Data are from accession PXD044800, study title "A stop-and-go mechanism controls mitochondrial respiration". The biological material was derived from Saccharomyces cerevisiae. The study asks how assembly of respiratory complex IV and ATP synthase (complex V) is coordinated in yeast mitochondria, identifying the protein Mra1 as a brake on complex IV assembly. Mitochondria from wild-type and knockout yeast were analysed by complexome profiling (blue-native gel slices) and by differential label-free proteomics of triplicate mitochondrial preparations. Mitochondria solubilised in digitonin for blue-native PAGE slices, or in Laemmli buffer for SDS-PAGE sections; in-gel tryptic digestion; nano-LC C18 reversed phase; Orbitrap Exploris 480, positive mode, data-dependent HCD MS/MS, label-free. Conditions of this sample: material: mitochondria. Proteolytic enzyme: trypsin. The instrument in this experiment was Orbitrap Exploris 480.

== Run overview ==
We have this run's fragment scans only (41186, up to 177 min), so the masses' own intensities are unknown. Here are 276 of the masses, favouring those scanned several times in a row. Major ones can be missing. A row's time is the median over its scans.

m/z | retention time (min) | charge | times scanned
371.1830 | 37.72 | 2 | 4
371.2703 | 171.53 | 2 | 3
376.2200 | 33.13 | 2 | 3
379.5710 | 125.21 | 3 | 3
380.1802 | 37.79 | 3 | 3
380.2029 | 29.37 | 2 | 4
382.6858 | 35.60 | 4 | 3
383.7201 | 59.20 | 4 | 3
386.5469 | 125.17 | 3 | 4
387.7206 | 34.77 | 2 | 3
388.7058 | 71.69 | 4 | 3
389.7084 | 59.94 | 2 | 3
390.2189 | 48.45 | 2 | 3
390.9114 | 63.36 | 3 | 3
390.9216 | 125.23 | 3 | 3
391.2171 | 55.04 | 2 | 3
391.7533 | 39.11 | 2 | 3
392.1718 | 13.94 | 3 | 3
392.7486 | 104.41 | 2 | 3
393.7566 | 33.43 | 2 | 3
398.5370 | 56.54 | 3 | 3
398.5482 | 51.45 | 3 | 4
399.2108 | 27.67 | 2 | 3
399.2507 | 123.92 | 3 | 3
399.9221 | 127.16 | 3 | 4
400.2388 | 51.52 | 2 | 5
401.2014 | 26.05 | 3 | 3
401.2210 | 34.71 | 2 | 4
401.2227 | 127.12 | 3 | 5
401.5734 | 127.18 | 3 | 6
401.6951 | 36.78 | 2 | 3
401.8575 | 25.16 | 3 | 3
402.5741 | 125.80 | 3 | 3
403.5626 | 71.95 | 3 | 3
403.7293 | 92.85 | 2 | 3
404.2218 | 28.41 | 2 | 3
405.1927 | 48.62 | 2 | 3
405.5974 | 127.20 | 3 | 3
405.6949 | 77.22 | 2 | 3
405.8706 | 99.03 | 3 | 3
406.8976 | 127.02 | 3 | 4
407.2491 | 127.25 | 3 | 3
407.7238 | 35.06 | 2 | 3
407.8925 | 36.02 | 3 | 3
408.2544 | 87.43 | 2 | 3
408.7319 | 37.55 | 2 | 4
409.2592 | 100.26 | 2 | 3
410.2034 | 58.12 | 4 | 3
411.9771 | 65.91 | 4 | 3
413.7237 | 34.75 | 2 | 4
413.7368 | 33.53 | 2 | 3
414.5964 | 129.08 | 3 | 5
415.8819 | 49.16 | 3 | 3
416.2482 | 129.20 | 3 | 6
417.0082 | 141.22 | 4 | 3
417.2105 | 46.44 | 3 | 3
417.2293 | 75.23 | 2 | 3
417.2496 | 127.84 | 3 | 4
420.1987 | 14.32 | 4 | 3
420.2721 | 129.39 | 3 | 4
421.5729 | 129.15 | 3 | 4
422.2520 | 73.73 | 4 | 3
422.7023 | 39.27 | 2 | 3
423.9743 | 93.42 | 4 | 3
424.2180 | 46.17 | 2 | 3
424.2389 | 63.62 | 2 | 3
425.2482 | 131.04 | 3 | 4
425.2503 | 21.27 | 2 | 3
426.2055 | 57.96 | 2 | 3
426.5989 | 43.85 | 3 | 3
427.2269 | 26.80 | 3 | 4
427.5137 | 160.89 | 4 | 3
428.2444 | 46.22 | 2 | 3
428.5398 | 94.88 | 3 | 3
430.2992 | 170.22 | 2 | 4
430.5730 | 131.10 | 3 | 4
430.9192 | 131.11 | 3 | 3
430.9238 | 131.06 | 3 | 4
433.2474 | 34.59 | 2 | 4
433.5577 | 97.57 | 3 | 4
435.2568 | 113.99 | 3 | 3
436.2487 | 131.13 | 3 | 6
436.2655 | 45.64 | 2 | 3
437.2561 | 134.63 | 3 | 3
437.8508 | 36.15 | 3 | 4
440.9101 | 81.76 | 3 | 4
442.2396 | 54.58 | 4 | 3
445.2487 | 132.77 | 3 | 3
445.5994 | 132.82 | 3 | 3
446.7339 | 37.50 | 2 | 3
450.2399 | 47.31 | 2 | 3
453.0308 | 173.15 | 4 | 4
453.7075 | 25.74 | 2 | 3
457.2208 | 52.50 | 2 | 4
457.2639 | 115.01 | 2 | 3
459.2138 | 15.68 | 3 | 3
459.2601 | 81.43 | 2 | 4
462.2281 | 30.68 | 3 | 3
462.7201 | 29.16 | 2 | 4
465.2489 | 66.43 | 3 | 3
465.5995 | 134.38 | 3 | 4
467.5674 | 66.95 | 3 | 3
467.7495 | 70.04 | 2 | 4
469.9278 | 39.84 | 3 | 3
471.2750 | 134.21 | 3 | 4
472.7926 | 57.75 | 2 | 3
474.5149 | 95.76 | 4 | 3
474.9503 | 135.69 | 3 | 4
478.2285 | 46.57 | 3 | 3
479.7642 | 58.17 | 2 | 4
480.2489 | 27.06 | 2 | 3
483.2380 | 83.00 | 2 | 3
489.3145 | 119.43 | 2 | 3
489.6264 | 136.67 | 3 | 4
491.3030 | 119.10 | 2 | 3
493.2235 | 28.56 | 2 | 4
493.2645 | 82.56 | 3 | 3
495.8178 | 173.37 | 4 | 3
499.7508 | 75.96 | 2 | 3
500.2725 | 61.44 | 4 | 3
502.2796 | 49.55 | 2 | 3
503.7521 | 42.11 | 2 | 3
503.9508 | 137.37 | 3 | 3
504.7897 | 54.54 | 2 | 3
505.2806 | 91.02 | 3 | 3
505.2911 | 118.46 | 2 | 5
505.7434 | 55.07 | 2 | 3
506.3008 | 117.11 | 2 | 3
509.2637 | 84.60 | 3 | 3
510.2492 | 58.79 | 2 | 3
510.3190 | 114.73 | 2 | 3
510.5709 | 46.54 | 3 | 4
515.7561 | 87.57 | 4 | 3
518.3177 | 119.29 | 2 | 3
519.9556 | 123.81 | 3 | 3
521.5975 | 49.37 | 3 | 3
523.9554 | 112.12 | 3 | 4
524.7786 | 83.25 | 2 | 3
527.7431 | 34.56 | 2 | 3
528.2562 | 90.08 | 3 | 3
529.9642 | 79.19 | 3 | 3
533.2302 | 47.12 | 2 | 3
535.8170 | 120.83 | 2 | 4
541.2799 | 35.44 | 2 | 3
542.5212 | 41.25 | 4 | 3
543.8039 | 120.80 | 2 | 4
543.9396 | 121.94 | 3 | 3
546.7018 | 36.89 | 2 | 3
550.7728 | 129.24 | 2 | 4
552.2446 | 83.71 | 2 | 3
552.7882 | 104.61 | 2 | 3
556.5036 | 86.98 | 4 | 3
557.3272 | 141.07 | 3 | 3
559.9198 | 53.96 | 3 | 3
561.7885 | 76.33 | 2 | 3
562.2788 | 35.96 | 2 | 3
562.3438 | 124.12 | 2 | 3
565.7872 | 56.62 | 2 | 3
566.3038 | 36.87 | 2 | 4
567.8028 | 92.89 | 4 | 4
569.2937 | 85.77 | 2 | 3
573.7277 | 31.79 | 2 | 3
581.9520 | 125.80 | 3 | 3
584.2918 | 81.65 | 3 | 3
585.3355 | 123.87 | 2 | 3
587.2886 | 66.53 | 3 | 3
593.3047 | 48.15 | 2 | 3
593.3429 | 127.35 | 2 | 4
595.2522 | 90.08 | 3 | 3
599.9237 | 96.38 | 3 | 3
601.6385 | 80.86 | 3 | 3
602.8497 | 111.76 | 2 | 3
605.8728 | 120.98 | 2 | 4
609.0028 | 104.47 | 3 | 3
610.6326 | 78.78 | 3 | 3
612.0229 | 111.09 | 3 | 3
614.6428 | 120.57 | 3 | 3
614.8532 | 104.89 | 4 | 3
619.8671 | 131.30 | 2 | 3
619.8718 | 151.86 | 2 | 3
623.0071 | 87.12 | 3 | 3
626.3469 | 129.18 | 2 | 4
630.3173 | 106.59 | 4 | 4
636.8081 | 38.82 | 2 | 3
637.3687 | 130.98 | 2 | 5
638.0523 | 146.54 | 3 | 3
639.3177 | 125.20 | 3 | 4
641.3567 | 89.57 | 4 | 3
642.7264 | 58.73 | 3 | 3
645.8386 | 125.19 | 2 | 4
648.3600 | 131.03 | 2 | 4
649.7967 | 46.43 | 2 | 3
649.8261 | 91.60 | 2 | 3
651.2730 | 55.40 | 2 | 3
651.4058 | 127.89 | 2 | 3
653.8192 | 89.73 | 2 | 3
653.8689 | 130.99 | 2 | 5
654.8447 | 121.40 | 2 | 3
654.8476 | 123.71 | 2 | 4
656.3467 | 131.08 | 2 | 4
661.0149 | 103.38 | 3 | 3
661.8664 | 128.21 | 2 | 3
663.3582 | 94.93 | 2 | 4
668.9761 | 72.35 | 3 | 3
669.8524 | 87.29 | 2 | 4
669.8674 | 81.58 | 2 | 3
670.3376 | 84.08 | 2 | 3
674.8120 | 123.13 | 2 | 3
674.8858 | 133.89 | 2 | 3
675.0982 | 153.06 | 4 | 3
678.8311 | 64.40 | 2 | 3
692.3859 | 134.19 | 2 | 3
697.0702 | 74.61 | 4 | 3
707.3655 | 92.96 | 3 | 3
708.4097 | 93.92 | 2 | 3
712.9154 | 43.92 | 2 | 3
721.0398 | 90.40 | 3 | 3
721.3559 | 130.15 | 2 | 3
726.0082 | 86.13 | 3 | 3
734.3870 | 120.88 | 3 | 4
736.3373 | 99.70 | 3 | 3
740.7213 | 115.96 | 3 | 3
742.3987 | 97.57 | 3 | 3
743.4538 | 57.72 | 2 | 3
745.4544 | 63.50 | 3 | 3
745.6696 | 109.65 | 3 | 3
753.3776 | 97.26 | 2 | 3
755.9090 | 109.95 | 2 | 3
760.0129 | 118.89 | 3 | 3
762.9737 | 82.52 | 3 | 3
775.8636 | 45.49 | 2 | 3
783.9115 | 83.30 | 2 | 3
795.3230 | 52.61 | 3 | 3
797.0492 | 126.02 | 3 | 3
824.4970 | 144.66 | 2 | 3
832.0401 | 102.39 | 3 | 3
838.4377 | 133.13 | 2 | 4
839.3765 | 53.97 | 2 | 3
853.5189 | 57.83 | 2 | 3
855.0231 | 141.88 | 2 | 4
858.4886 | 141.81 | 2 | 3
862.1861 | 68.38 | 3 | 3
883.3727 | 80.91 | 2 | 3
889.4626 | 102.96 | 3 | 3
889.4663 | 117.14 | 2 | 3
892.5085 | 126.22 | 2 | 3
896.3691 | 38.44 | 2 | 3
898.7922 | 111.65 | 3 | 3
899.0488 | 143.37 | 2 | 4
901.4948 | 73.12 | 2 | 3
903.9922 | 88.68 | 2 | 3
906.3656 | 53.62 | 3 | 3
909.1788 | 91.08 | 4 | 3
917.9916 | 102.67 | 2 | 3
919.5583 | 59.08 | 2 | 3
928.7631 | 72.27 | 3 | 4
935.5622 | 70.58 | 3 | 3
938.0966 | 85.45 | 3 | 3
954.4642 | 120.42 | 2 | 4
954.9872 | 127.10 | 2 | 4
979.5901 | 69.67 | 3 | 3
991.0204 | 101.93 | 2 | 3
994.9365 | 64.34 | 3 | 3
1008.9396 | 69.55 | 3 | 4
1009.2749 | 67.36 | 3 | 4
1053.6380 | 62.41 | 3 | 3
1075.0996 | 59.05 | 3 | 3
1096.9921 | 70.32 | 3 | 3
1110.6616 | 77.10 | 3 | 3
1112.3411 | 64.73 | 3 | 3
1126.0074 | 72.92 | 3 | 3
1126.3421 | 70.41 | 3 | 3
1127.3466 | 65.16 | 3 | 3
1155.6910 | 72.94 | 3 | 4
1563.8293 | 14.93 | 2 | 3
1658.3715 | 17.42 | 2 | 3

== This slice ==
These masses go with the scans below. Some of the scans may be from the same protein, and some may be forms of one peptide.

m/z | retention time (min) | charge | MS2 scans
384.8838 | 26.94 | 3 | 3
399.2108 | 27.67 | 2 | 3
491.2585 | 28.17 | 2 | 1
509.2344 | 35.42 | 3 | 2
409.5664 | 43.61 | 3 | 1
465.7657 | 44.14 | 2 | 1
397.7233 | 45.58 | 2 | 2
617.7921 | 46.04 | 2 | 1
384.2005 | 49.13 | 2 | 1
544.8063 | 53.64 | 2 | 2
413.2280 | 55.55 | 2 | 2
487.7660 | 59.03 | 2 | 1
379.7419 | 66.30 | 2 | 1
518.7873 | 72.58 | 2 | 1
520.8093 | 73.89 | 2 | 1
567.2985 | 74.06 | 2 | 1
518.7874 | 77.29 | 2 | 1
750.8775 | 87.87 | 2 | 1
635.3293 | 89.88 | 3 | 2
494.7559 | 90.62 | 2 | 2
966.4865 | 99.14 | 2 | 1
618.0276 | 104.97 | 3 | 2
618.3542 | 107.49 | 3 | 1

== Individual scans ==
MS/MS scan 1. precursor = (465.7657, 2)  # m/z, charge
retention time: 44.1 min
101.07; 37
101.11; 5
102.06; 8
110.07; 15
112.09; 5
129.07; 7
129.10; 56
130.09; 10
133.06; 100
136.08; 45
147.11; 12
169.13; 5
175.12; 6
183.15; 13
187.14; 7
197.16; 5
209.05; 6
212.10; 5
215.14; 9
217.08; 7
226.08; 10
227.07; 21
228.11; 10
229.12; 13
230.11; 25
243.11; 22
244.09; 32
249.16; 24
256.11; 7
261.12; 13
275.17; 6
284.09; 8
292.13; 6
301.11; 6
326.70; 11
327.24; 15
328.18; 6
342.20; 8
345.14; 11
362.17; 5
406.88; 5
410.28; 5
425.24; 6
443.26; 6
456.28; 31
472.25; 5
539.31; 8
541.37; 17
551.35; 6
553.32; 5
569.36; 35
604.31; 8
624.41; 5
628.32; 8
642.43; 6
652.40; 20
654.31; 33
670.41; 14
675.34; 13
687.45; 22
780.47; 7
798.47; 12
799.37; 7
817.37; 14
Possible peptides:
1) KVVELTQN: 99%
From: Succinate--CoA ligase [ADP-forming] subunit beta, mitochondrial (LSC2, P53312)
Peak labels:
- 101.07: immonium Q
- 101.11: a1+
- 102.06: immonium E
- 133.06: y1+
- 243.11: y2-H2O+
- 244.09: y2-NH3+
- 261.12: y2+
- 326.70: b6-H2O++
- 327.24: b3+
- 328.18: internal VVE
- 342.20: internal VEL
- 345.14: y3-NH3+
- 362.17: y3+
- 456.28: b4+
- 541.37: a5+
- 551.35: b5-H2O+
- 569.36: b5+
- 652.40: b6-H2O+
- 670.41: b6+
- 780.47: b7-H2O+
- 798.47: b7+

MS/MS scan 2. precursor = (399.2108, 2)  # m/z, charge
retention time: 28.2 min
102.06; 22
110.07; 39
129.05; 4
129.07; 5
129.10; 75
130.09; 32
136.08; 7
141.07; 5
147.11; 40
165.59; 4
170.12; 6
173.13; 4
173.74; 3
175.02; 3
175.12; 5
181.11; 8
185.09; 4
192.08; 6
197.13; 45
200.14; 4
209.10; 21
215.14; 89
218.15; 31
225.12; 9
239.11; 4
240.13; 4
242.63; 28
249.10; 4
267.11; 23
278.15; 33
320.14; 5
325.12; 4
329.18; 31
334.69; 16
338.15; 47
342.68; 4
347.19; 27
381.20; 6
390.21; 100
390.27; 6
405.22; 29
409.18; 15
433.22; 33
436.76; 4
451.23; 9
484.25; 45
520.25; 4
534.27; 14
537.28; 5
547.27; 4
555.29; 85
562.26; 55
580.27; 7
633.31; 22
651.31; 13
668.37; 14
Possible peptides:
1) ELAHEAK: 99%
From: ATP synthase subunit 4, mitochondrial (ATP4, P05626)
Peak labels:
- 102.06: a1+
- 110.07: immonium H
- 129.10: y1-H2O+
- 130.09: y1-NH3+
- 147.11: y1+
- 181.11: internal AH-CO
- 200.14: y2-H2O+
- 209.10: internal AH
- 215.14: a2+
- 218.15: y2+
- 225.12: b2-H2O+
- 239.11: internal HE-CO
- 242.63: y4++
- 249.10: internal HE-H2O
- 267.11: internal HE
- 278.15: y5++
- 320.14: internal AHE-H2O
- 329.18: y3-H2O+
- 334.69: y6++
- 338.15: internal AHE
- 347.19: y3+
- 390.21: parent-H2O++
- 409.18: internal AHEA
- 433.22: b4-H2O+
- 451.23: b4+
- 484.25: y4+
- 537.28: y5-H2O+
- 555.29: y5+
- 562.26: b5-H2O+
- 580.27: b5+
- 633.31: b6-H2O+
- 651.31: b6+
- 668.37: y6+

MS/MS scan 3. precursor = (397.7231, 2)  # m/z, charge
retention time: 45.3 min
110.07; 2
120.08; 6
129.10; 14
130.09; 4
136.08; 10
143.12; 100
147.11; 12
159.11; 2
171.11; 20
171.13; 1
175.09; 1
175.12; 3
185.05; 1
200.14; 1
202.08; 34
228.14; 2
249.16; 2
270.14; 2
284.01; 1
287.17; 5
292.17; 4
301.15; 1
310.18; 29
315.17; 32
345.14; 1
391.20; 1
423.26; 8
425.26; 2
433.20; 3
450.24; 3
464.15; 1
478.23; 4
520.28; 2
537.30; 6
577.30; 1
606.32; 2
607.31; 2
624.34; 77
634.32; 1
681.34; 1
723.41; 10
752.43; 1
Possible peptides:
1) AVSNLYK: 98%
From: Succinate--CoA ligase [ADP-forming] subunit beta, mitochondrial (LSC2, P53312)
Peak labels:
- 129.10: y1-H2O+
- 130.09: y1-NH3+
- 136.08: immonium Y
- 143.12: a2+
- 147.11: y1+
- 171.11: b2+
- 200.14: internal NL-CO
- 202.08: internal SN
- 228.14: internal NL
- 292.17: y2-H2O+
- 301.15: internal VSN
- 310.18: y2+
- 315.17: internal SNL
- 423.26: y3+
- 478.23: internal SNLY
- 520.28: y4-NH3+
- 537.30: y4+
- 606.32: y5-H2O+
- 607.31: y5-NH3+
- 624.34: y5+
- 723.41: y6+

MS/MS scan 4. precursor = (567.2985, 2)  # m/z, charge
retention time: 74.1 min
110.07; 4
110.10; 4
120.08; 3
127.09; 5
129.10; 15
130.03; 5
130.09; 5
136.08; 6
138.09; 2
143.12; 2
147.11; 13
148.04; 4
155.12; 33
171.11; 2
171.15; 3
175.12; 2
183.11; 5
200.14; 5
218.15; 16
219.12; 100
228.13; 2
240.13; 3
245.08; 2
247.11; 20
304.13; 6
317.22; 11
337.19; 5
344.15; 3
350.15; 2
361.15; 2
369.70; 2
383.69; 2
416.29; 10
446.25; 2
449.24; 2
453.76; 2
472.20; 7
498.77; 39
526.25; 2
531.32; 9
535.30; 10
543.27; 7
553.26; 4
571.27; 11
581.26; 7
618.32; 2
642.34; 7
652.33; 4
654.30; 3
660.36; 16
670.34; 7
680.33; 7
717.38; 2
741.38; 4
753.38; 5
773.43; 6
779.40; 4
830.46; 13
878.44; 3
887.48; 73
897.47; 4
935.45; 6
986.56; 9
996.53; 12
Possible peptides:
1) M[Oxidation]VGGIEDVVAK: 99%
From: ATP synthase subunit beta, mitochondrial (ATP2, P00830)
Peak labels:
- 129.10: y1-H2O+
- 130.09: y1-NH3+
- 143.12: internal GI-CO
- 147.11: y1+
- 171.11: internal GI
- 183.11: b2-CH4SO+
- 200.14: y2-H2O+
- 218.15: y2+
- 219.12: a2+
- 228.13: internal GGI
- 240.13: b3-CH4SO+
- 245.08: internal ED
- 247.11: b2+
- 304.13: b3+
- 317.22: y3+
- 344.15: internal EDV
- 361.15: b4+
- 416.29: y4+
- 531.32: y5+
- 535.30: parent-CH4SO++
- 642.34: y6-H2O+
- 660.36: y6+
- 753.38: b8-CH4SO+
- 773.43: y7+
- 830.46: y8+
- 887.48: y9+
- 986.56: y10+

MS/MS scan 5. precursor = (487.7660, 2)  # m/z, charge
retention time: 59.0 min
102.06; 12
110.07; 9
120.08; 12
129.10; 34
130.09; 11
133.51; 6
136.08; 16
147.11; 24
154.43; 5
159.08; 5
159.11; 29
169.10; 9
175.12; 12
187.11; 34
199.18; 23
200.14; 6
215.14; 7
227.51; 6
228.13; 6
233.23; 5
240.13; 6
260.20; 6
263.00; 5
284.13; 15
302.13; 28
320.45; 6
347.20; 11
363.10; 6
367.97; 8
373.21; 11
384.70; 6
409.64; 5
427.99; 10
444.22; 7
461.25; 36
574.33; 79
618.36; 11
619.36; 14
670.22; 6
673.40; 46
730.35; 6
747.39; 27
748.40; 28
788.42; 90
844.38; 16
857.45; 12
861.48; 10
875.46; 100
Possible peptides:
1) VSDVLNASR[Methyl]: 55%
From: ATP synthase subunit 4, mitochondrial (ATP4, P05626), if the peptide is right
Peak labels:
- 159.08: internal AS
- 159.11: a2+
- 169.10: b2-H2O+
- 187.11: b2+
- 200.14: internal LN-CO
- 228.13: internal LN
- 284.13: b3-H2O+
- 302.13: b3+
- 347.20: y3+
- 444.22: y4-NH3+
- 461.25: y4+
- 574.33: y5+
- 673.40: y6+
- 788.42: y7+
- 857.45: y8-H2O+
- 875.46: y8+

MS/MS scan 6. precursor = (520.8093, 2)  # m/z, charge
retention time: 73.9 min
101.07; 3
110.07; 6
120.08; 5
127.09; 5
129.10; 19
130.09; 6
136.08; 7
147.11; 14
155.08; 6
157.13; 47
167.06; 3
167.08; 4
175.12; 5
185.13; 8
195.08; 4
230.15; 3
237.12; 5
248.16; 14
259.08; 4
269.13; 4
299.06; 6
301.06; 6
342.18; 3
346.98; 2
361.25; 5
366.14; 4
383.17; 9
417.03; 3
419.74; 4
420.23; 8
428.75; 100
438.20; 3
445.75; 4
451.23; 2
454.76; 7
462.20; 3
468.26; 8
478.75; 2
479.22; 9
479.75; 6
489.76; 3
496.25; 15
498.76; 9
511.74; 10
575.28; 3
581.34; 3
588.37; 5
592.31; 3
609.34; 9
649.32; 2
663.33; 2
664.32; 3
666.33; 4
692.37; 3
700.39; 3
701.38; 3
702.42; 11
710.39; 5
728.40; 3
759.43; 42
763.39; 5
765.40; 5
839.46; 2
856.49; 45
Possible peptides:
1) AIPGNNILTK: 99%
From: ATP synthase subunit 4, mitochondrial (ATP4, P05626)
Peak labels:
- 127.09: internal PG-CO
- 129.10: y1-H2O+
- 130.09: y1-NH3+
- 147.11: y1+
- 155.08: internal PG
- 157.13: a2+
- 185.13: b2+
- 230.15: y2-H2O+
- 248.16: y2+
- 269.13: internal PGN
- 342.18: internal NNI
- 361.25: y3+
- 383.17: internal PGNN
- 419.74: y8-H2O++
- 420.23: y8-NH3++
- 428.75: y8++
- 496.25: internal PGNNI
- 588.37: y5+
- 609.34: internal PGNNIL
- 702.42: y6+
- 759.43: y7+
- 839.46: y8-NH3+
- 856.49: y8+

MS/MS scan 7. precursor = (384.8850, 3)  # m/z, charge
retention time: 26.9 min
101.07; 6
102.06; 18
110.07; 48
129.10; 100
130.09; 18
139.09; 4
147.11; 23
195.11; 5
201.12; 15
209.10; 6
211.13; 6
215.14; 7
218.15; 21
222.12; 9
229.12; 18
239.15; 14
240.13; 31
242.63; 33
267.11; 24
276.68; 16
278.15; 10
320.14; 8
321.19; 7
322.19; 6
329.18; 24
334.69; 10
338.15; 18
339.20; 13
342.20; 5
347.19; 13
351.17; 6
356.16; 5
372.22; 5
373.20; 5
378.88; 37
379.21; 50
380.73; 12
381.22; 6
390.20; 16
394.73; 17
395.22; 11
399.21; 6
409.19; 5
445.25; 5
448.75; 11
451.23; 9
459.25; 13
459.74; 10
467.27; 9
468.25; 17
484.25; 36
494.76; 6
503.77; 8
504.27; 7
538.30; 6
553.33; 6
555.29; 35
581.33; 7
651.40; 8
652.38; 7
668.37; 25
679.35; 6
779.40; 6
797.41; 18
Compared with scan 2, the neutral mass is about 355.23 Da heavier. Shared peaks include that scan's y2+, y3+, y4+, y4++, y5+, y5++, y6+ and y6++.
Possible peptides:
1) QKVELAHEAK: 99%
From: ATP synthase subunit 4, mitochondrial (ATP4, P05626)
Peak labels:
- 101.07: a1+
- 102.06: immonium E
- 110.07: immonium H
- 129.10: y1-H2O+
- 130.09: y1-NH3+
- 147.11: y1+
- 201.12: y2-NH3+
- 209.10: internal AH
- 218.15: y2+
- 229.12: internal VE
- 239.15: b2-H2O+
- 240.13: b2-NH3+
- 242.63: y4++
- 267.11: internal HE
- 278.15: y5++
- 320.14: internal AHE-H2O
- 322.19: internal LAH
- 329.18: y3-H2O+
- 334.69: y6++
- 338.15: internal AHE
- 339.20: b3-NH3+
- 342.20: y9+++
- 347.19: y3+
- 378.88: parent-H2O+++
- 379.21: parent-NH3+++
- 390.20: y7-H2O++
- 394.73: b7-H2O++
- 395.22: b7-NH3++
- 399.21: y7++
- 409.19: internal AHEA
- 448.75: y8++
- 451.23: internal ELAH
- 459.25: b8-H2O++
- 459.74: b8-NH3++
- 467.27: b4-H2O+
- 484.25: y4+
- 494.76: b9-H2O++
- 503.77: b9++
- 555.29: y5+
- 581.33: b5-NH3+
- 668.37: y6+
- 779.40: y7-H2O+
- 797.41: y7+

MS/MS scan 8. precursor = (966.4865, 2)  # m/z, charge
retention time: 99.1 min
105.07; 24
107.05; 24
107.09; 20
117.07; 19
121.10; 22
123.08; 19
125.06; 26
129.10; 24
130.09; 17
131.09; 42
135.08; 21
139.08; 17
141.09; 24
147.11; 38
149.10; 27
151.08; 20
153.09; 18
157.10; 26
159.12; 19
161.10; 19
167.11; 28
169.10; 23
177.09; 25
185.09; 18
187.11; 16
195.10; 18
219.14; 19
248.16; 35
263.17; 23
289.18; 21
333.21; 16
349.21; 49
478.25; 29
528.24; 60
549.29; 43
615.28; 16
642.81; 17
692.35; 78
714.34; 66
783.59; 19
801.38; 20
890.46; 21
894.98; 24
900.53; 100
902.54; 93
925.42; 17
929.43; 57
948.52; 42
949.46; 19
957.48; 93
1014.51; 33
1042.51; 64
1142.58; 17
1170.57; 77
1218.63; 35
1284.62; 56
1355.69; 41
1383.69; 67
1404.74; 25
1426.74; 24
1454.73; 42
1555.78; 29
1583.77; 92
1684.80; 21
Possible peptides:
1) [Formyl]-DRIDSVSQLQNVAETTK: 60%
From: ATP synthase subunit 4, mitochondrial (ATP4, P05626), if the peptide is right
Peak labels:
- 129.10: y1-H2O+
- 130.09: y1-NH3+
- 147.11: y1+
- 248.16: y2+
- 349.21: y3+
- 478.25: y4+
- 528.24: b4+
- 549.29: y5+
- 615.28: b5+
- 642.81: b11++
- 692.35: b12++
- 714.34: b6+
- 801.38: b7+
- 890.46: y8+
- 894.98: y16++
- 929.43: b8+
- 957.48: parent-H2O++
- 1042.51: b9+
- 1142.58: a10+
- 1170.57: b10+
- 1218.63: y11+
- 1284.62: b11+
- 1355.69: a12+
- 1383.69: b12+
- 1404.74: y13+
- 1454.73: b13+
- 1583.77: b14+
- 1684.80: b15+

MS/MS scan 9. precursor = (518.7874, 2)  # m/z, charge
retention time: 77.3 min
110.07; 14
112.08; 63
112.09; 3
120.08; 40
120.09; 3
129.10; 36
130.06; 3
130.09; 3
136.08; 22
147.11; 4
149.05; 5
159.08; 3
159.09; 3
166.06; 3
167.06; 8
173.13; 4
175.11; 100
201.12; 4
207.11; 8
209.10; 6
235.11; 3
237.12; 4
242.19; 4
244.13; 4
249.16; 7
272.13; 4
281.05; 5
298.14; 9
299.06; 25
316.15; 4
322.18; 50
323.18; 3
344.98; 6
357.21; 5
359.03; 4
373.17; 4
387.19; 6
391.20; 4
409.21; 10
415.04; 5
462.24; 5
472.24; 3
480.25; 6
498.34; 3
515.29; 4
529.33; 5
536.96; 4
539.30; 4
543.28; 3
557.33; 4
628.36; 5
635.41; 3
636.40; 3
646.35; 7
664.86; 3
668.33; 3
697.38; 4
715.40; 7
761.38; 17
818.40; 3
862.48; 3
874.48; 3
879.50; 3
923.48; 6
Possible peptides: none found

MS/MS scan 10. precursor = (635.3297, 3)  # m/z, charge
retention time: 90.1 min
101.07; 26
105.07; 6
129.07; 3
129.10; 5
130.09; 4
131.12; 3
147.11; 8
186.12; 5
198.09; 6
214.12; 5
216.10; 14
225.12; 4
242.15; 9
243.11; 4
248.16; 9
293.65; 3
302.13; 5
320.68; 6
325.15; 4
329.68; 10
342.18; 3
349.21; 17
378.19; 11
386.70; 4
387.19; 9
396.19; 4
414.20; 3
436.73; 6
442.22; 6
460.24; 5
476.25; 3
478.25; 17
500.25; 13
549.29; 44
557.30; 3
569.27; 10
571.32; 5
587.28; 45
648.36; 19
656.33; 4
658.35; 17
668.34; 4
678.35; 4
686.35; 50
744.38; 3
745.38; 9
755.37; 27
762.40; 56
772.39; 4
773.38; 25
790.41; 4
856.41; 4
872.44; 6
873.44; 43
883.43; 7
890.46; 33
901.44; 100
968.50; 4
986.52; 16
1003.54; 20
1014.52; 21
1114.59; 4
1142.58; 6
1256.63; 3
Possible peptides:
1) DRIDSVSQLQNVAETTK: 99%
From: ATP synthase subunit 4, mitochondrial (ATP4, P05626)
Peak labels:
- 101.07: immonium Q
- 129.10: y1-H2O+
- 130.09: y1-NH3+
- 147.11: y1+
- 186.12: internal NV-CO
- 198.09: internal SQ-H2O
- 214.12: internal NV
- 216.10: internal SQ
- 242.15: internal QL
- 243.11: internal QN
- 248.16: y2+
- 302.13: internal DSV
- 342.18: internal QNV
- 349.21: y3+
- 378.19: b7-H2O++
- 387.19: b7++
- 414.20: internal NVAE
- 436.73: y8-H2O++
- 442.22: b8-H2O++
- 460.24: y4-H2O+
- 478.25: y4+
- 500.25: b4+
- 549.29: y5+
- 557.30: y10-H2O++
- 569.27: b5-H2O+
- 587.28: b5+
- 648.36: y6+
- 658.35: a6+
- 668.34: b6-H2O+
- 678.35: b12++
- 686.35: b6+
- 745.38: a7+
- 755.37: b7-H2O+
- 762.40: y7+
- 773.38: b7+
- 872.44: y8-H2O+
- 873.44: y8-NH3+
- 883.43: b8-H2O+
- 890.46: y8+
- 901.44: b8+
- 986.52: y9-NH3+
- 1003.54: y9+
- 1014.52: b9+
- 1114.59: a10+
- 1142.58: b10+
- 1256.63: b11+

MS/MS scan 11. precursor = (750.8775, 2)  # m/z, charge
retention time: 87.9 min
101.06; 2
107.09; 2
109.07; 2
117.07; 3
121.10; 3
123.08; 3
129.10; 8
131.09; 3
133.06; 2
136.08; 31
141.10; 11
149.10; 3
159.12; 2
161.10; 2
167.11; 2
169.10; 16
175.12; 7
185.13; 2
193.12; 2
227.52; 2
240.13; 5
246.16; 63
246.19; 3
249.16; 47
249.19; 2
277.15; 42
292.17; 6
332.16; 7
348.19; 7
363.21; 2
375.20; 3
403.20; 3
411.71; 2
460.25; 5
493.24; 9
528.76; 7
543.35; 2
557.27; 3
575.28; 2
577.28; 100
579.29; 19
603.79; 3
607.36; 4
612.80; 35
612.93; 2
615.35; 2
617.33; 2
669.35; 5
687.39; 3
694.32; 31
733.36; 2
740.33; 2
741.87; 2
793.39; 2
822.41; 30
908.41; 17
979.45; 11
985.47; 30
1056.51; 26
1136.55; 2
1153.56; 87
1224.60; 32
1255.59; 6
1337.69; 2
Possible peptides:
1) YLAPAYKDFADAR: 99%
From: ATP synthase subunit 4, mitochondrial (ATP4, P05626)
Peak labels:
- 136.08: immonium Y
- 141.10: internal AP-CO
- 169.10: internal AP
- 175.12: y1+
- 240.13: internal APA
- 246.16: y2+
- 249.16: a2+
- 277.15: b2+
- 292.17: internal YK
- 332.16: internal PAY
- 348.19: b3+
- 403.20: y7-NH3++
- 411.71: y7++
- 460.25: internal PAYK
- 493.24: y8++
- 528.76: y9++
- 575.28: internal PAYKD
- 577.28: y10++
- 579.29: y5+
- 612.80: y11++
- 669.35: y12++
- 694.32: y6+
- 741.87: parent-H2O++
- 822.41: y7+
- 985.47: y8+
- 1056.51: y9+
- 1153.56: y10+
- 1224.60: y11+
- 1255.59: b11+
- 1337.69: y12+

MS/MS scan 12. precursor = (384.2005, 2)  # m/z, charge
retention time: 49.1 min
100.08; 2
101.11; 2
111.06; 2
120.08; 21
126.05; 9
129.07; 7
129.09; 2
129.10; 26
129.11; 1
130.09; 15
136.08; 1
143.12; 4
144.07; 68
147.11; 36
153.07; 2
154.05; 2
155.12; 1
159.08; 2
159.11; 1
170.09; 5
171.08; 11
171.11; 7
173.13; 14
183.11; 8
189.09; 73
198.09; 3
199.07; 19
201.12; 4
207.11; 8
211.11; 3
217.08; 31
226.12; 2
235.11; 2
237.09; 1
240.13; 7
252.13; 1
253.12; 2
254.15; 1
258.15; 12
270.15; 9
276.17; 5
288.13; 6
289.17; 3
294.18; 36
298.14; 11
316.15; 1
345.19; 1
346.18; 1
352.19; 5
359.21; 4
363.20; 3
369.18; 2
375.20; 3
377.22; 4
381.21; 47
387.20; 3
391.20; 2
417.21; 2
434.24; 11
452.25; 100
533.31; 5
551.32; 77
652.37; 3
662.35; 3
Possible peptides:
1) DTVASFK: 99%
From: ATP synthase subunit beta, mitochondrial (ATP2, P00830)
Peak labels:
- 101.11: immonium K
- 120.08: immonium F
- 129.10: y1-H2O+
- 130.09: y1-NH3+
- 143.12: internal VA-CO
- 147.11: y1+
- 159.08: internal AS
- 171.11: internal VA
- 173.13: internal TV-CO
- 183.11: internal TV-H2O
- 189.09: a2+
- 199.07: b2-H2O+
- 201.12: internal TV
- 207.11: internal SF-CO
- 217.08: b2+
- 235.11: internal SF
- 240.13: internal VAS-H2O
- 258.15: internal VAS
- 276.17: y2-H2O+
- 294.18: y2+
- 298.14: b3-H2O+
- 316.15: b3+
- 363.20: y3-H2O+
- 375.20: parent-H2O++
- 381.21: y3+
- 434.24: y4-H2O+
- 452.25: y4+
- 533.31: y5-H2O+
- 551.32: y5+
- 652.37: y6+

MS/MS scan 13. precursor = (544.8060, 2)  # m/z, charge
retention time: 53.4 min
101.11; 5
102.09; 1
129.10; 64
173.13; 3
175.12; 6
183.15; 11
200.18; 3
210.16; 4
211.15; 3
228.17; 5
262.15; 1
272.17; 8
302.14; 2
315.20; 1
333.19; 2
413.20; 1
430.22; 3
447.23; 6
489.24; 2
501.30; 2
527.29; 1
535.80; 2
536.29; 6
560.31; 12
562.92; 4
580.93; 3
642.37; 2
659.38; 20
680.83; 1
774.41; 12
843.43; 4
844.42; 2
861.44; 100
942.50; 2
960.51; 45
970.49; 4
Possible peptides:
1) KVSDVLNASR: 99%
From: ATP synthase subunit 4, mitochondrial (ATP4, P05626)
Peak labels:
- 101.11: a1+
- 175.12: y1+
- 200.18: a2+
- 210.16: b2-H2O+
- 211.15: b2-NH3+
- 228.17: b2+
- 262.15: y2+
- 302.14: internal VSD
- 315.20: b3+
- 333.19: y3+
- 447.23: y4+
- 535.80: parent-H2O++
- 536.29: parent-NH3++
- 560.31: y5+
- 659.38: y6+
- 774.41: y7+
- 843.43: y8-H2O+
- 844.42: y8-NH3+
- 861.44: y8+
- 942.50: y9-H2O+
- 960.51: y9+

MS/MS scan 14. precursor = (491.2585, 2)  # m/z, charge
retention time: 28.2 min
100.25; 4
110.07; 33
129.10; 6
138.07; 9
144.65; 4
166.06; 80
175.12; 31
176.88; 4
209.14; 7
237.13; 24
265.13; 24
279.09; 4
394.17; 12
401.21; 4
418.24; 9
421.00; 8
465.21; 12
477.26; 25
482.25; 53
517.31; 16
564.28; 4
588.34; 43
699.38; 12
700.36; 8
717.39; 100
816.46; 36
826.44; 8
Possible peptides:
1) [Formyl]-HVEAVKDR: 90%
From: ATP synthase subunit 4, mitochondrial (ATP4, P05626)
Peak labels:
- 110.07: immonium H
- 138.07: a1+
- 166.06: b1+
- 175.12: y1+
- 237.13: a2+
- 265.13: b2+
- 394.17: b3+
- 401.21: y3-NH3+
- 418.24: y3+
- 465.21: b4+
- 482.25: parent-H2O++
- 517.31: y4+
- 564.28: b5+
- 588.34: y5+
- 699.38: y6-H2O+
- 700.36: y6-NH3+
- 717.39: y6+
- 816.46: y7+

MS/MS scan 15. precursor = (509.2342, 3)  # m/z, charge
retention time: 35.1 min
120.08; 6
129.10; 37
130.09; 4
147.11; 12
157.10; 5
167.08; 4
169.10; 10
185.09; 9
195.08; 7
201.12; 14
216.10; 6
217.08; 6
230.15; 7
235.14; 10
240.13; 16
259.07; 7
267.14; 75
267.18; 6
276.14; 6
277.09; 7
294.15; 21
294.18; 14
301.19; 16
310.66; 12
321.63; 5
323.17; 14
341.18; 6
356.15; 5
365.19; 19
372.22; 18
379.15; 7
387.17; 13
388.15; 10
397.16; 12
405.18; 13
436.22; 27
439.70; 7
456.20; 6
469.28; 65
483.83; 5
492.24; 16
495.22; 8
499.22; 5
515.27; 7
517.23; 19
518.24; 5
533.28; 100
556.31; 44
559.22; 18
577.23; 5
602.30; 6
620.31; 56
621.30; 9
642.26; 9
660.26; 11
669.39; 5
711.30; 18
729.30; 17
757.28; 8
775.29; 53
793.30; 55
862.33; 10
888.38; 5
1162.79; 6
Possible peptides:
1) EM[Oxidation]KGDTDISPAAM[Oxidation]K: 99%
From: Small ribosomal subunit protein bS1m (MRP51, Q02950)
Peak labels:
- 129.10: y1-H2O+
- 130.09: y1-NH3+
- 147.11: y1+
- 157.10: internal SP-CO
- 167.08: internal SP-H2O
- 169.10: internal PA
- 185.09: internal SP
- 201.12: internal IS
- 217.08: internal DT
- 230.15: y2-CH4SO+
- 235.14: y5-CH4SO++
- 240.13: internal PAA
- 259.07: b2-H2O+
- 267.14: y5++
- 276.14: y2-H2O+
- 277.09: b2+
- 294.15: y2+
- 301.19: y3-CH4SO+
- 310.66: y6++
- 341.18: b3-CH4SO+
- 365.19: y3+
- 372.22: y4-CH4SO+
- 387.17: b3-H2O+
- 388.15: b3-NH3+
- 397.16: b7++
- 405.18: b3+
- 436.22: y4+
- 469.28: y5-CH4SO+
- 533.28: y5+
- 556.31: y6-CH4SO+
- 559.22: b5-H2O+
- 577.23: b5+
- 602.30: y6-H2O+
- 620.31: y6+
- 660.26: b6-H2O+
- 729.30: b7-CH4SO+
- 775.29: b7-H2O+
- 793.30: b7+
- 888.38: b8-H2O+

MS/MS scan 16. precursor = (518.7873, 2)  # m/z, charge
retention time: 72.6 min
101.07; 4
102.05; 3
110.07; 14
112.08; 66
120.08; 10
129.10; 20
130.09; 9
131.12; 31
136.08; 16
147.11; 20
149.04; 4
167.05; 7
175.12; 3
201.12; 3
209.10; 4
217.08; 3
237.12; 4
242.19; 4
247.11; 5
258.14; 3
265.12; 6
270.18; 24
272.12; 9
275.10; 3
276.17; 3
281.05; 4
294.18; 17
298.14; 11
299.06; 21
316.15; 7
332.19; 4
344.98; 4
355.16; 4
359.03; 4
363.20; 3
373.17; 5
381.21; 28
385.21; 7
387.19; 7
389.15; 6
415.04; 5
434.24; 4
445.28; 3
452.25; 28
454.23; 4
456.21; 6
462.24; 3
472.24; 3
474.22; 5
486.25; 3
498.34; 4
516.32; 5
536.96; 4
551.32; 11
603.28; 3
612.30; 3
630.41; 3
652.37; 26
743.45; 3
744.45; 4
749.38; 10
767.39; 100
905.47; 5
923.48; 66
Against scan 12, this peptide measures about 269.17 Da heavier. Shared peaks include scan 12's y1+, y2+, y3+, y4+, y5+ and y6+. Moved by the same mass: that scan's b2+ to 486.25 (b4+ here).
Possible peptides:
1) LK[Formyl]DTVASFK: 90%
From: ATP synthase subunit beta, mitochondrial (ATP2, P00830)
Peak labels:
- 120.08: immonium F
- 129.10: y1-H2O+
- 130.09: y1-NH3+
- 147.11: y1+
- 201.12: internal TV
- 217.08: internal DT
- 242.19: a2+
- 258.14: internal VAS
- 270.18: b2+
- 272.12: internal K[Formyl]D
- 276.17: y2-H2O+
- 294.18: y2+
- 298.14: internal DTV-H2O
- 316.15: internal DTV
- 355.16: internal K[Formyl]DT-H2O
- 363.20: y3-H2O+
- 373.17: internal K[Formyl]DT
- 381.21: y3+
- 385.21: b3+
- 387.19: internal DTVA
- 434.24: y4-H2O+
- 452.25: y4+
- 462.24: y8++
- 472.24: internal K[Formyl]DTV
- 486.25: b4+
- 551.32: y5+
- 652.37: y6+
- 749.38: y7-H2O+
- 767.39: y7+
- 905.47: y8-H2O+
- 923.48: y8+

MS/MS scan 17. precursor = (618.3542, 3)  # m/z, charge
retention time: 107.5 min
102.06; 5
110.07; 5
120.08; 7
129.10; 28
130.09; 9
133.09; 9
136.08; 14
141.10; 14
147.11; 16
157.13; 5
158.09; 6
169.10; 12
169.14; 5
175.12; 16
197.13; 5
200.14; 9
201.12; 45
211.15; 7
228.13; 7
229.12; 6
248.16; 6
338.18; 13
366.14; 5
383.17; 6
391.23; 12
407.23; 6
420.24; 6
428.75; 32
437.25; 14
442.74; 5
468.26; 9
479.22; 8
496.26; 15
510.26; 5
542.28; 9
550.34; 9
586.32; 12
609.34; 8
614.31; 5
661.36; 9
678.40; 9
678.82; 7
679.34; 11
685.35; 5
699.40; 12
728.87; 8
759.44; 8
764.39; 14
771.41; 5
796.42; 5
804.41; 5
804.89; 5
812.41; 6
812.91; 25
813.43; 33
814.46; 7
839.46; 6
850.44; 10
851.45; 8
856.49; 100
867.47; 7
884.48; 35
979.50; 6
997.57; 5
Compared with scan 6, this peptide measures about 812.44 Da heavier. Shared peaks include scan 6's y1+, y2+, y7+, y8+ and y8++. Shifted by that mass: scan 6's b2+ to 997.57 (b10+ here).
Possible peptides:
1) AKAN[Deamidated]SIINAIPGNNILTK: 90%
From: ATP synthase subunit 4, mitochondrial (ATP4, P05626)
Peak labels:
- 129.10: y1-H2O+
- 130.09: y1-NH3+
- 147.11: y1+
- 200.14: b2+
- 248.16: y2+
- 383.17: internal PGNN
- 407.23: b8++
- 420.24: y8-NH3++
- 428.75: y8++
- 442.74: b9++
- 496.26: internal PGNNI
- 586.32: b6+
- 699.40: b7+
- 759.44: y7+
- 796.42: b8-NH3+
- 839.46: y8-NH3+
- 856.49: y8+
- 867.47: b9-NH3+
- 884.48: b9+
- 997.57: b10+

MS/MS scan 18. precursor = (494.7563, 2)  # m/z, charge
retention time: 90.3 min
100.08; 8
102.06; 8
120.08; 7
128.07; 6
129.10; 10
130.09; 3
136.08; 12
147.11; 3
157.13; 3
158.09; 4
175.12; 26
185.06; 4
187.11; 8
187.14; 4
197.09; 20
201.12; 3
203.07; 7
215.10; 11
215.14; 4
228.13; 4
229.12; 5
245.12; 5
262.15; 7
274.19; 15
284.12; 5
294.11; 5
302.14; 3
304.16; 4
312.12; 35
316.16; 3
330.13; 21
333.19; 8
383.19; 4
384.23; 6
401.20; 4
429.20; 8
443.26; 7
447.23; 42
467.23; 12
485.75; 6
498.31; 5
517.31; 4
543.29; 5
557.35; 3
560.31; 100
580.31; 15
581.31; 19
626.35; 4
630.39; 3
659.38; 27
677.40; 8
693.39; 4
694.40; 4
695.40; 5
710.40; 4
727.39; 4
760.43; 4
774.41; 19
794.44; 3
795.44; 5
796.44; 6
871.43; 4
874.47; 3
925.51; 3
Compared with scan 13, this peptide measures about 100.10 Da lighter. Shared peaks include that scan's y1+, y2+, y3+, y4+, y5+, y6+ and y7+. Moved by the same mass: scan 13's b2+ to 128.07 (b1+ here), b3+ to 215.10 (b2+ here).
Possible peptides:
1) [Formyl]-VSDVLNASR: 80%
2) VS[Formyl]DVLNASR: 5%
The site of the modification is ambiguous.
From: ATP synthase subunit 4, mitochondrial (ATP4, P05626)
Peak labels (first sequence):
- 100.08: a1+
- 128.07: b1+
- 158.09: y1-NH3+
- 175.12: y1+
- 185.06: internal SD-H2O
- 187.11: a2+
- 197.09: b2-H2O+
- 203.07: internal SD
- 215.10: b2+
- 228.13: internal LN
- 245.12: y2-NH3+
- 262.15: y2+
- 302.14: a3+
- 312.12: b3-H2O+
- 316.16: y3-NH3+
- 330.13: b3+
- 333.19: y3+
- 401.20: a4+
- 429.20: b4+
- 447.23: y4+
- 485.75: parent-H2O++
- 543.29: y5-NH3+
- 560.31: y5+
- 659.38: y6+
- 774.41: y7+

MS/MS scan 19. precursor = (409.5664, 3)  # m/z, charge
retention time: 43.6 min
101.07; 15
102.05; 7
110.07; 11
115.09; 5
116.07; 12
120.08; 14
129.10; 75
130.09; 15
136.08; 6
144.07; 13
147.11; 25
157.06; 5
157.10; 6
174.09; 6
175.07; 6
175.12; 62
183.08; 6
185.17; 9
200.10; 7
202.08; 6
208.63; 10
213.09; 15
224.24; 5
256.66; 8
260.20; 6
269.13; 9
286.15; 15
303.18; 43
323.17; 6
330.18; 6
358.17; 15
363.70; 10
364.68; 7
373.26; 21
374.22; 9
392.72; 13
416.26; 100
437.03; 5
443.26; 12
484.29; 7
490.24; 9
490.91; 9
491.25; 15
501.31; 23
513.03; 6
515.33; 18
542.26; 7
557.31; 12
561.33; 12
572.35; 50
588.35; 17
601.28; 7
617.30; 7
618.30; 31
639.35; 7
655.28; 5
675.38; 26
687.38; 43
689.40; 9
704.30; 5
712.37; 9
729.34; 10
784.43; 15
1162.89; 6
Possible peptides:
1) LKNSPN[Deamidated]GVIQR: 99%
From: Small ribosomal subunit protein bS1m (MRP51, Q02950)
Peak labels:
- 101.07: immonium Q
- 129.10: internal GV-CO
- 157.10: internal GV
- 174.09: internal NS-CO
- 175.12: y1+
- 202.08: internal NS
- 208.63: y3++
- 213.09: internal PN[Deamidated]
- 286.15: y2-NH3+
- 303.18: y2+
- 330.18: internal KNS
- 392.72: y7++
- 416.26: y3+
- 443.26: b4+
- 515.33: y4+
- 557.31: y10++
- 572.35: y5+
- 687.38: y6+
- 712.37: b7+
- 784.43: y7+

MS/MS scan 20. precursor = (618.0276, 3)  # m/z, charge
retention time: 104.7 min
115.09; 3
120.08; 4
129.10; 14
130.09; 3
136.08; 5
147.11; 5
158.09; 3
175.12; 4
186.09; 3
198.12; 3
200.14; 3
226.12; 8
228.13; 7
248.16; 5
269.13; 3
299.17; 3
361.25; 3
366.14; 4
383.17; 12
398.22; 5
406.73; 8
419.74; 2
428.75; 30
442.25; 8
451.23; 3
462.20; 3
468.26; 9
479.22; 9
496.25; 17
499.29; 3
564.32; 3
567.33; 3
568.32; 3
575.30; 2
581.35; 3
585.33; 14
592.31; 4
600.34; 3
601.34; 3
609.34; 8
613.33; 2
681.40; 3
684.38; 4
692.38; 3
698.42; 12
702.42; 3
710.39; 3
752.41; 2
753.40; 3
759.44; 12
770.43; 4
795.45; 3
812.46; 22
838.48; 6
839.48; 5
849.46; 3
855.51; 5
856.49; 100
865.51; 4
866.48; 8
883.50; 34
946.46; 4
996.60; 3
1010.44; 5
Relative to scan 17, the neutral mass is about 0.98 Da lighter. Recurring here: scan 17's b2+, y1+, y2+, y7+, y8+ and y8++. Shifted by that mass, divided by the ion's charge: that scan's b6+ to 585.33, b7+ to 698.42, b8++ to 406.73, b9+ to 883.50, b9++ to 442.25.
Possible peptides:
1) AKANSIINAIPGNNILTK: 99%
From: ATP synthase subunit 4, mitochondrial (ATP4, P05626)
Peak labels:
- 129.10: y1-H2O+
- 130.09: y1-NH3+
- 147.11: y1+
- 158.09: internal AN-CO
- 186.09: internal AN
- 200.14: b2+
- 228.13: internal IN
- 248.16: y2+
- 269.13: internal PGN
- 299.17: internal INA
- 361.25: y3+
- 383.17: internal PGNN
- 398.22: b8-NH3++
- 406.73: b8++
- 419.74: y8-H2O++
- 428.75: y8++
- 442.25: b9++
- 496.25: internal PGNNI
- 567.33: b6-H2O+
- 585.33: b6+
- 609.34: internal PGNNIL
- 681.40: b7-NH3+
- 698.42: b7+
- 702.42: y6+
- 759.44: y7+
- 812.46: b8+
- 838.48: y8-H2O+
- 856.49: y8+
- 866.48: b9-NH3+
- 883.50: b9+

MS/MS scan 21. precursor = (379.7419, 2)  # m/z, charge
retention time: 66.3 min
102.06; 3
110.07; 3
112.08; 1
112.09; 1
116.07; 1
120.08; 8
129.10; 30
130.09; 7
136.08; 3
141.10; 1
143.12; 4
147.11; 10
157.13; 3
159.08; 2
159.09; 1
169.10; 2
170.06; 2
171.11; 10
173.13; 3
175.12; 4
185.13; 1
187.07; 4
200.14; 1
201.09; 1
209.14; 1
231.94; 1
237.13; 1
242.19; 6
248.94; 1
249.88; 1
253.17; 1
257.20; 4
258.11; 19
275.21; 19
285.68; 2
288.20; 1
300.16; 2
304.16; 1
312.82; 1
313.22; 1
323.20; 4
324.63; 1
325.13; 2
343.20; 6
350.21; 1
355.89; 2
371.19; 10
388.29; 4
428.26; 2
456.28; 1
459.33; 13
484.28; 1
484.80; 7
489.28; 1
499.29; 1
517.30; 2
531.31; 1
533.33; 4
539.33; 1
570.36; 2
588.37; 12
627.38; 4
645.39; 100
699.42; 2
Possible peptides:
1) GLEAIKK: 90%
2) LGEAIKK: 5%
The order of two neighbouring residues is in doubt.
From: Diphthine methyl ester synthase (DPH5, P32469)
Peak labels (first sequence):
- 102.06: immonium E
- 129.10: y1-H2O+
- 130.09: y1-NH3+
- 143.12: a2+
- 147.11: y1+
- 171.11: b2+
- 257.20: y2-H2O+
- 275.21: y2+
- 285.68: y5-H2O++
- 300.16: b3+
- 313.22: internal AIK
- 343.20: a4+
- 371.19: b4+
- 388.29: y3+
- 459.33: y4+
- 484.28: b5+
- 570.36: y5-H2O+
- 588.37: y5+

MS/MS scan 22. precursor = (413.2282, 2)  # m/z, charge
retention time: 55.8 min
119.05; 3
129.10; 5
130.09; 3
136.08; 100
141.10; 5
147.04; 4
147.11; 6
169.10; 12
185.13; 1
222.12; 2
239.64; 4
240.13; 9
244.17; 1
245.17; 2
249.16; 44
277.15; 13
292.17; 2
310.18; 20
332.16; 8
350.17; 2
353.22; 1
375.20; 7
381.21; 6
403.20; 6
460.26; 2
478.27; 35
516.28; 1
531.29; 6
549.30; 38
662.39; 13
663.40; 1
Against scan 11, the neutral mass is about 675.30 Da lighter. The peaks in common include scan 11's b2+. Moved by the same mass, divided by the ion's charge: that scan's y7+ to 147.11 (y1+ here), y8+ to 310.18 (y2+ here), y9+ to 381.21 (y3+ here), y10+ to 478.27 (y4+ here), y10++ to 239.64 (y4++ here).
Possible peptides:
1) YLAPAYK: 99%
From: ATP synthase subunit 4, mitochondrial (ATP4, P05626)
Peak labels:
- 129.10: y1-H2O+
- 130.09: y1-NH3+
- 136.08: immonium Y
- 141.10: internal AP-CO
- 147.11: y1+
- 169.10: internal AP
- 185.13: internal LA
- 239.64: y4++
- 240.13: internal APA
- 249.16: a2+
- 277.15: b2+
- 292.17: y2-H2O+
- 310.18: y2+
- 332.16: internal PAY
- 353.22: internal LAPA
- 381.21: y3+
- 403.20: internal APAY
- 460.26: y4-H2O+
- 478.27: y4+
- 516.28: b5+
- 549.30: y5+
- 662.39: y6+

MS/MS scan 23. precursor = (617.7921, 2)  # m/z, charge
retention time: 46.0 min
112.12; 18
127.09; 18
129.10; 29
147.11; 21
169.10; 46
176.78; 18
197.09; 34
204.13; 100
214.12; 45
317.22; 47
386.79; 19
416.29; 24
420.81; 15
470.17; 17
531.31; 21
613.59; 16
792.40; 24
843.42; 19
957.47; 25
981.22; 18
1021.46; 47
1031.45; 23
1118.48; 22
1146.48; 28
Possible peptides:
1) VNNDM[Oxidation]NDVLGK: 99%
From: Manganese resistance protein MNR2 (MNR2, P35724)
Peak labels:
- 129.10: y1-H2O+
- 147.11: y1+
- 197.09: b2-NH3+
- 204.13: y2+
- 214.12: b2+
- 317.22: y3+
- 416.29: y4+
- 531.31: y5+
- 792.40: y7+
- 843.42: y8-CH4SO+
- 957.47: y9-CH4SO+
- 1021.46: y9+
- 1031.45: b9+
- 1118.48: y10-NH3+

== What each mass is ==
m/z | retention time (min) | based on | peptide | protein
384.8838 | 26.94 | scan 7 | QKVELAHEAK | ATP4
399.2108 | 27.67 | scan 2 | ELAHEAK | ATP4
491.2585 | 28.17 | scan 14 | [Formyl]-HVEAVKDR | ATP4
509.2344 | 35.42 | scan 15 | EM[Oxidation]KGDTDISPAAM[Oxidation]K | MRP51
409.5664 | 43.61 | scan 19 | LKNSPN[Deamidated]GVIQR | MRP51
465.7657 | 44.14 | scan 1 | KVVELTQN | LSC2
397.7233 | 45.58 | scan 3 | AVSNLYK | LSC2
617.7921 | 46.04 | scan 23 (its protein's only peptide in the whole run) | VNNDM[Oxidation]NDVLGK | MNR2 (rests on one peptide)
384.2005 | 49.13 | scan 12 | DTVASFK | ATP2
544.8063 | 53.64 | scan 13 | KVSDVLNASR | ATP4
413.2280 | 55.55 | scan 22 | YLAPAYK | ATP4
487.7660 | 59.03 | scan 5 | VSDVLNASR[Methyl] (uncertain) | ATP4, if the peptide is right
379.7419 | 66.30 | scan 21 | GLEAIKK | DPH5
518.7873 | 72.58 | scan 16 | LK[Formyl]DTVASFK | ATP2
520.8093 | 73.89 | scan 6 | AIPGNNILTK | ATP4
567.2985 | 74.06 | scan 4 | M[Oxidation]VGGIEDVVAK | ATP2
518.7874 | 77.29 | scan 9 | no label | -
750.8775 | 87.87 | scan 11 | YLAPAYKDFADAR | ATP4
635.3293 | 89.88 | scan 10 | DRIDSVSQLQNVAETTK | ATP4
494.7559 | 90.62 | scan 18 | [Formyl]-VSDVLNASR (site uncertain) | ATP4
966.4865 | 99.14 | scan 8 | [Formyl]-DRIDSVSQLQNVAETTK (uncertain) | ATP4, if the peptide is right
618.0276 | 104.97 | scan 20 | AKANSIINAIPGNNILTK | ATP4
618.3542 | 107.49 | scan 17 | AKAN[Deamidated]SIINAIPGNNILTK | ATP4

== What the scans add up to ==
- Scans 1 and 3: 2 peptides of Succinate--CoA ligase [ADP-forming] subunit beta, mitochondrial (LSC2, P53312). These scans cover residues 217-223 and 420-427 of its 427 residues.
- Scans 2, 6, 7, 10, 11, 13, 14, 17, 18, 20 and 22: 10 peptides of ATP synthase subunit 4, mitochondrial (ATP4, P05626). These scans cover residues 48-65, 107-119, 122-131, 134-156 and 177-186 of its 244 residues. Scans 5 and 8 may belong here too.
- Scans 4, 12 and 16: 3 peptides of ATP synthase subunit beta, mitochondrial (ATP2, P00830). These scans cover residues 467-475 and 492-502 of its 511 residues.
- Scans 15 and 19: 2 peptides of Small ribosomal subunit protein bS1m (MRP51, Q02950). These scans cover residues 127-140 and 214-224 of its 344 residues.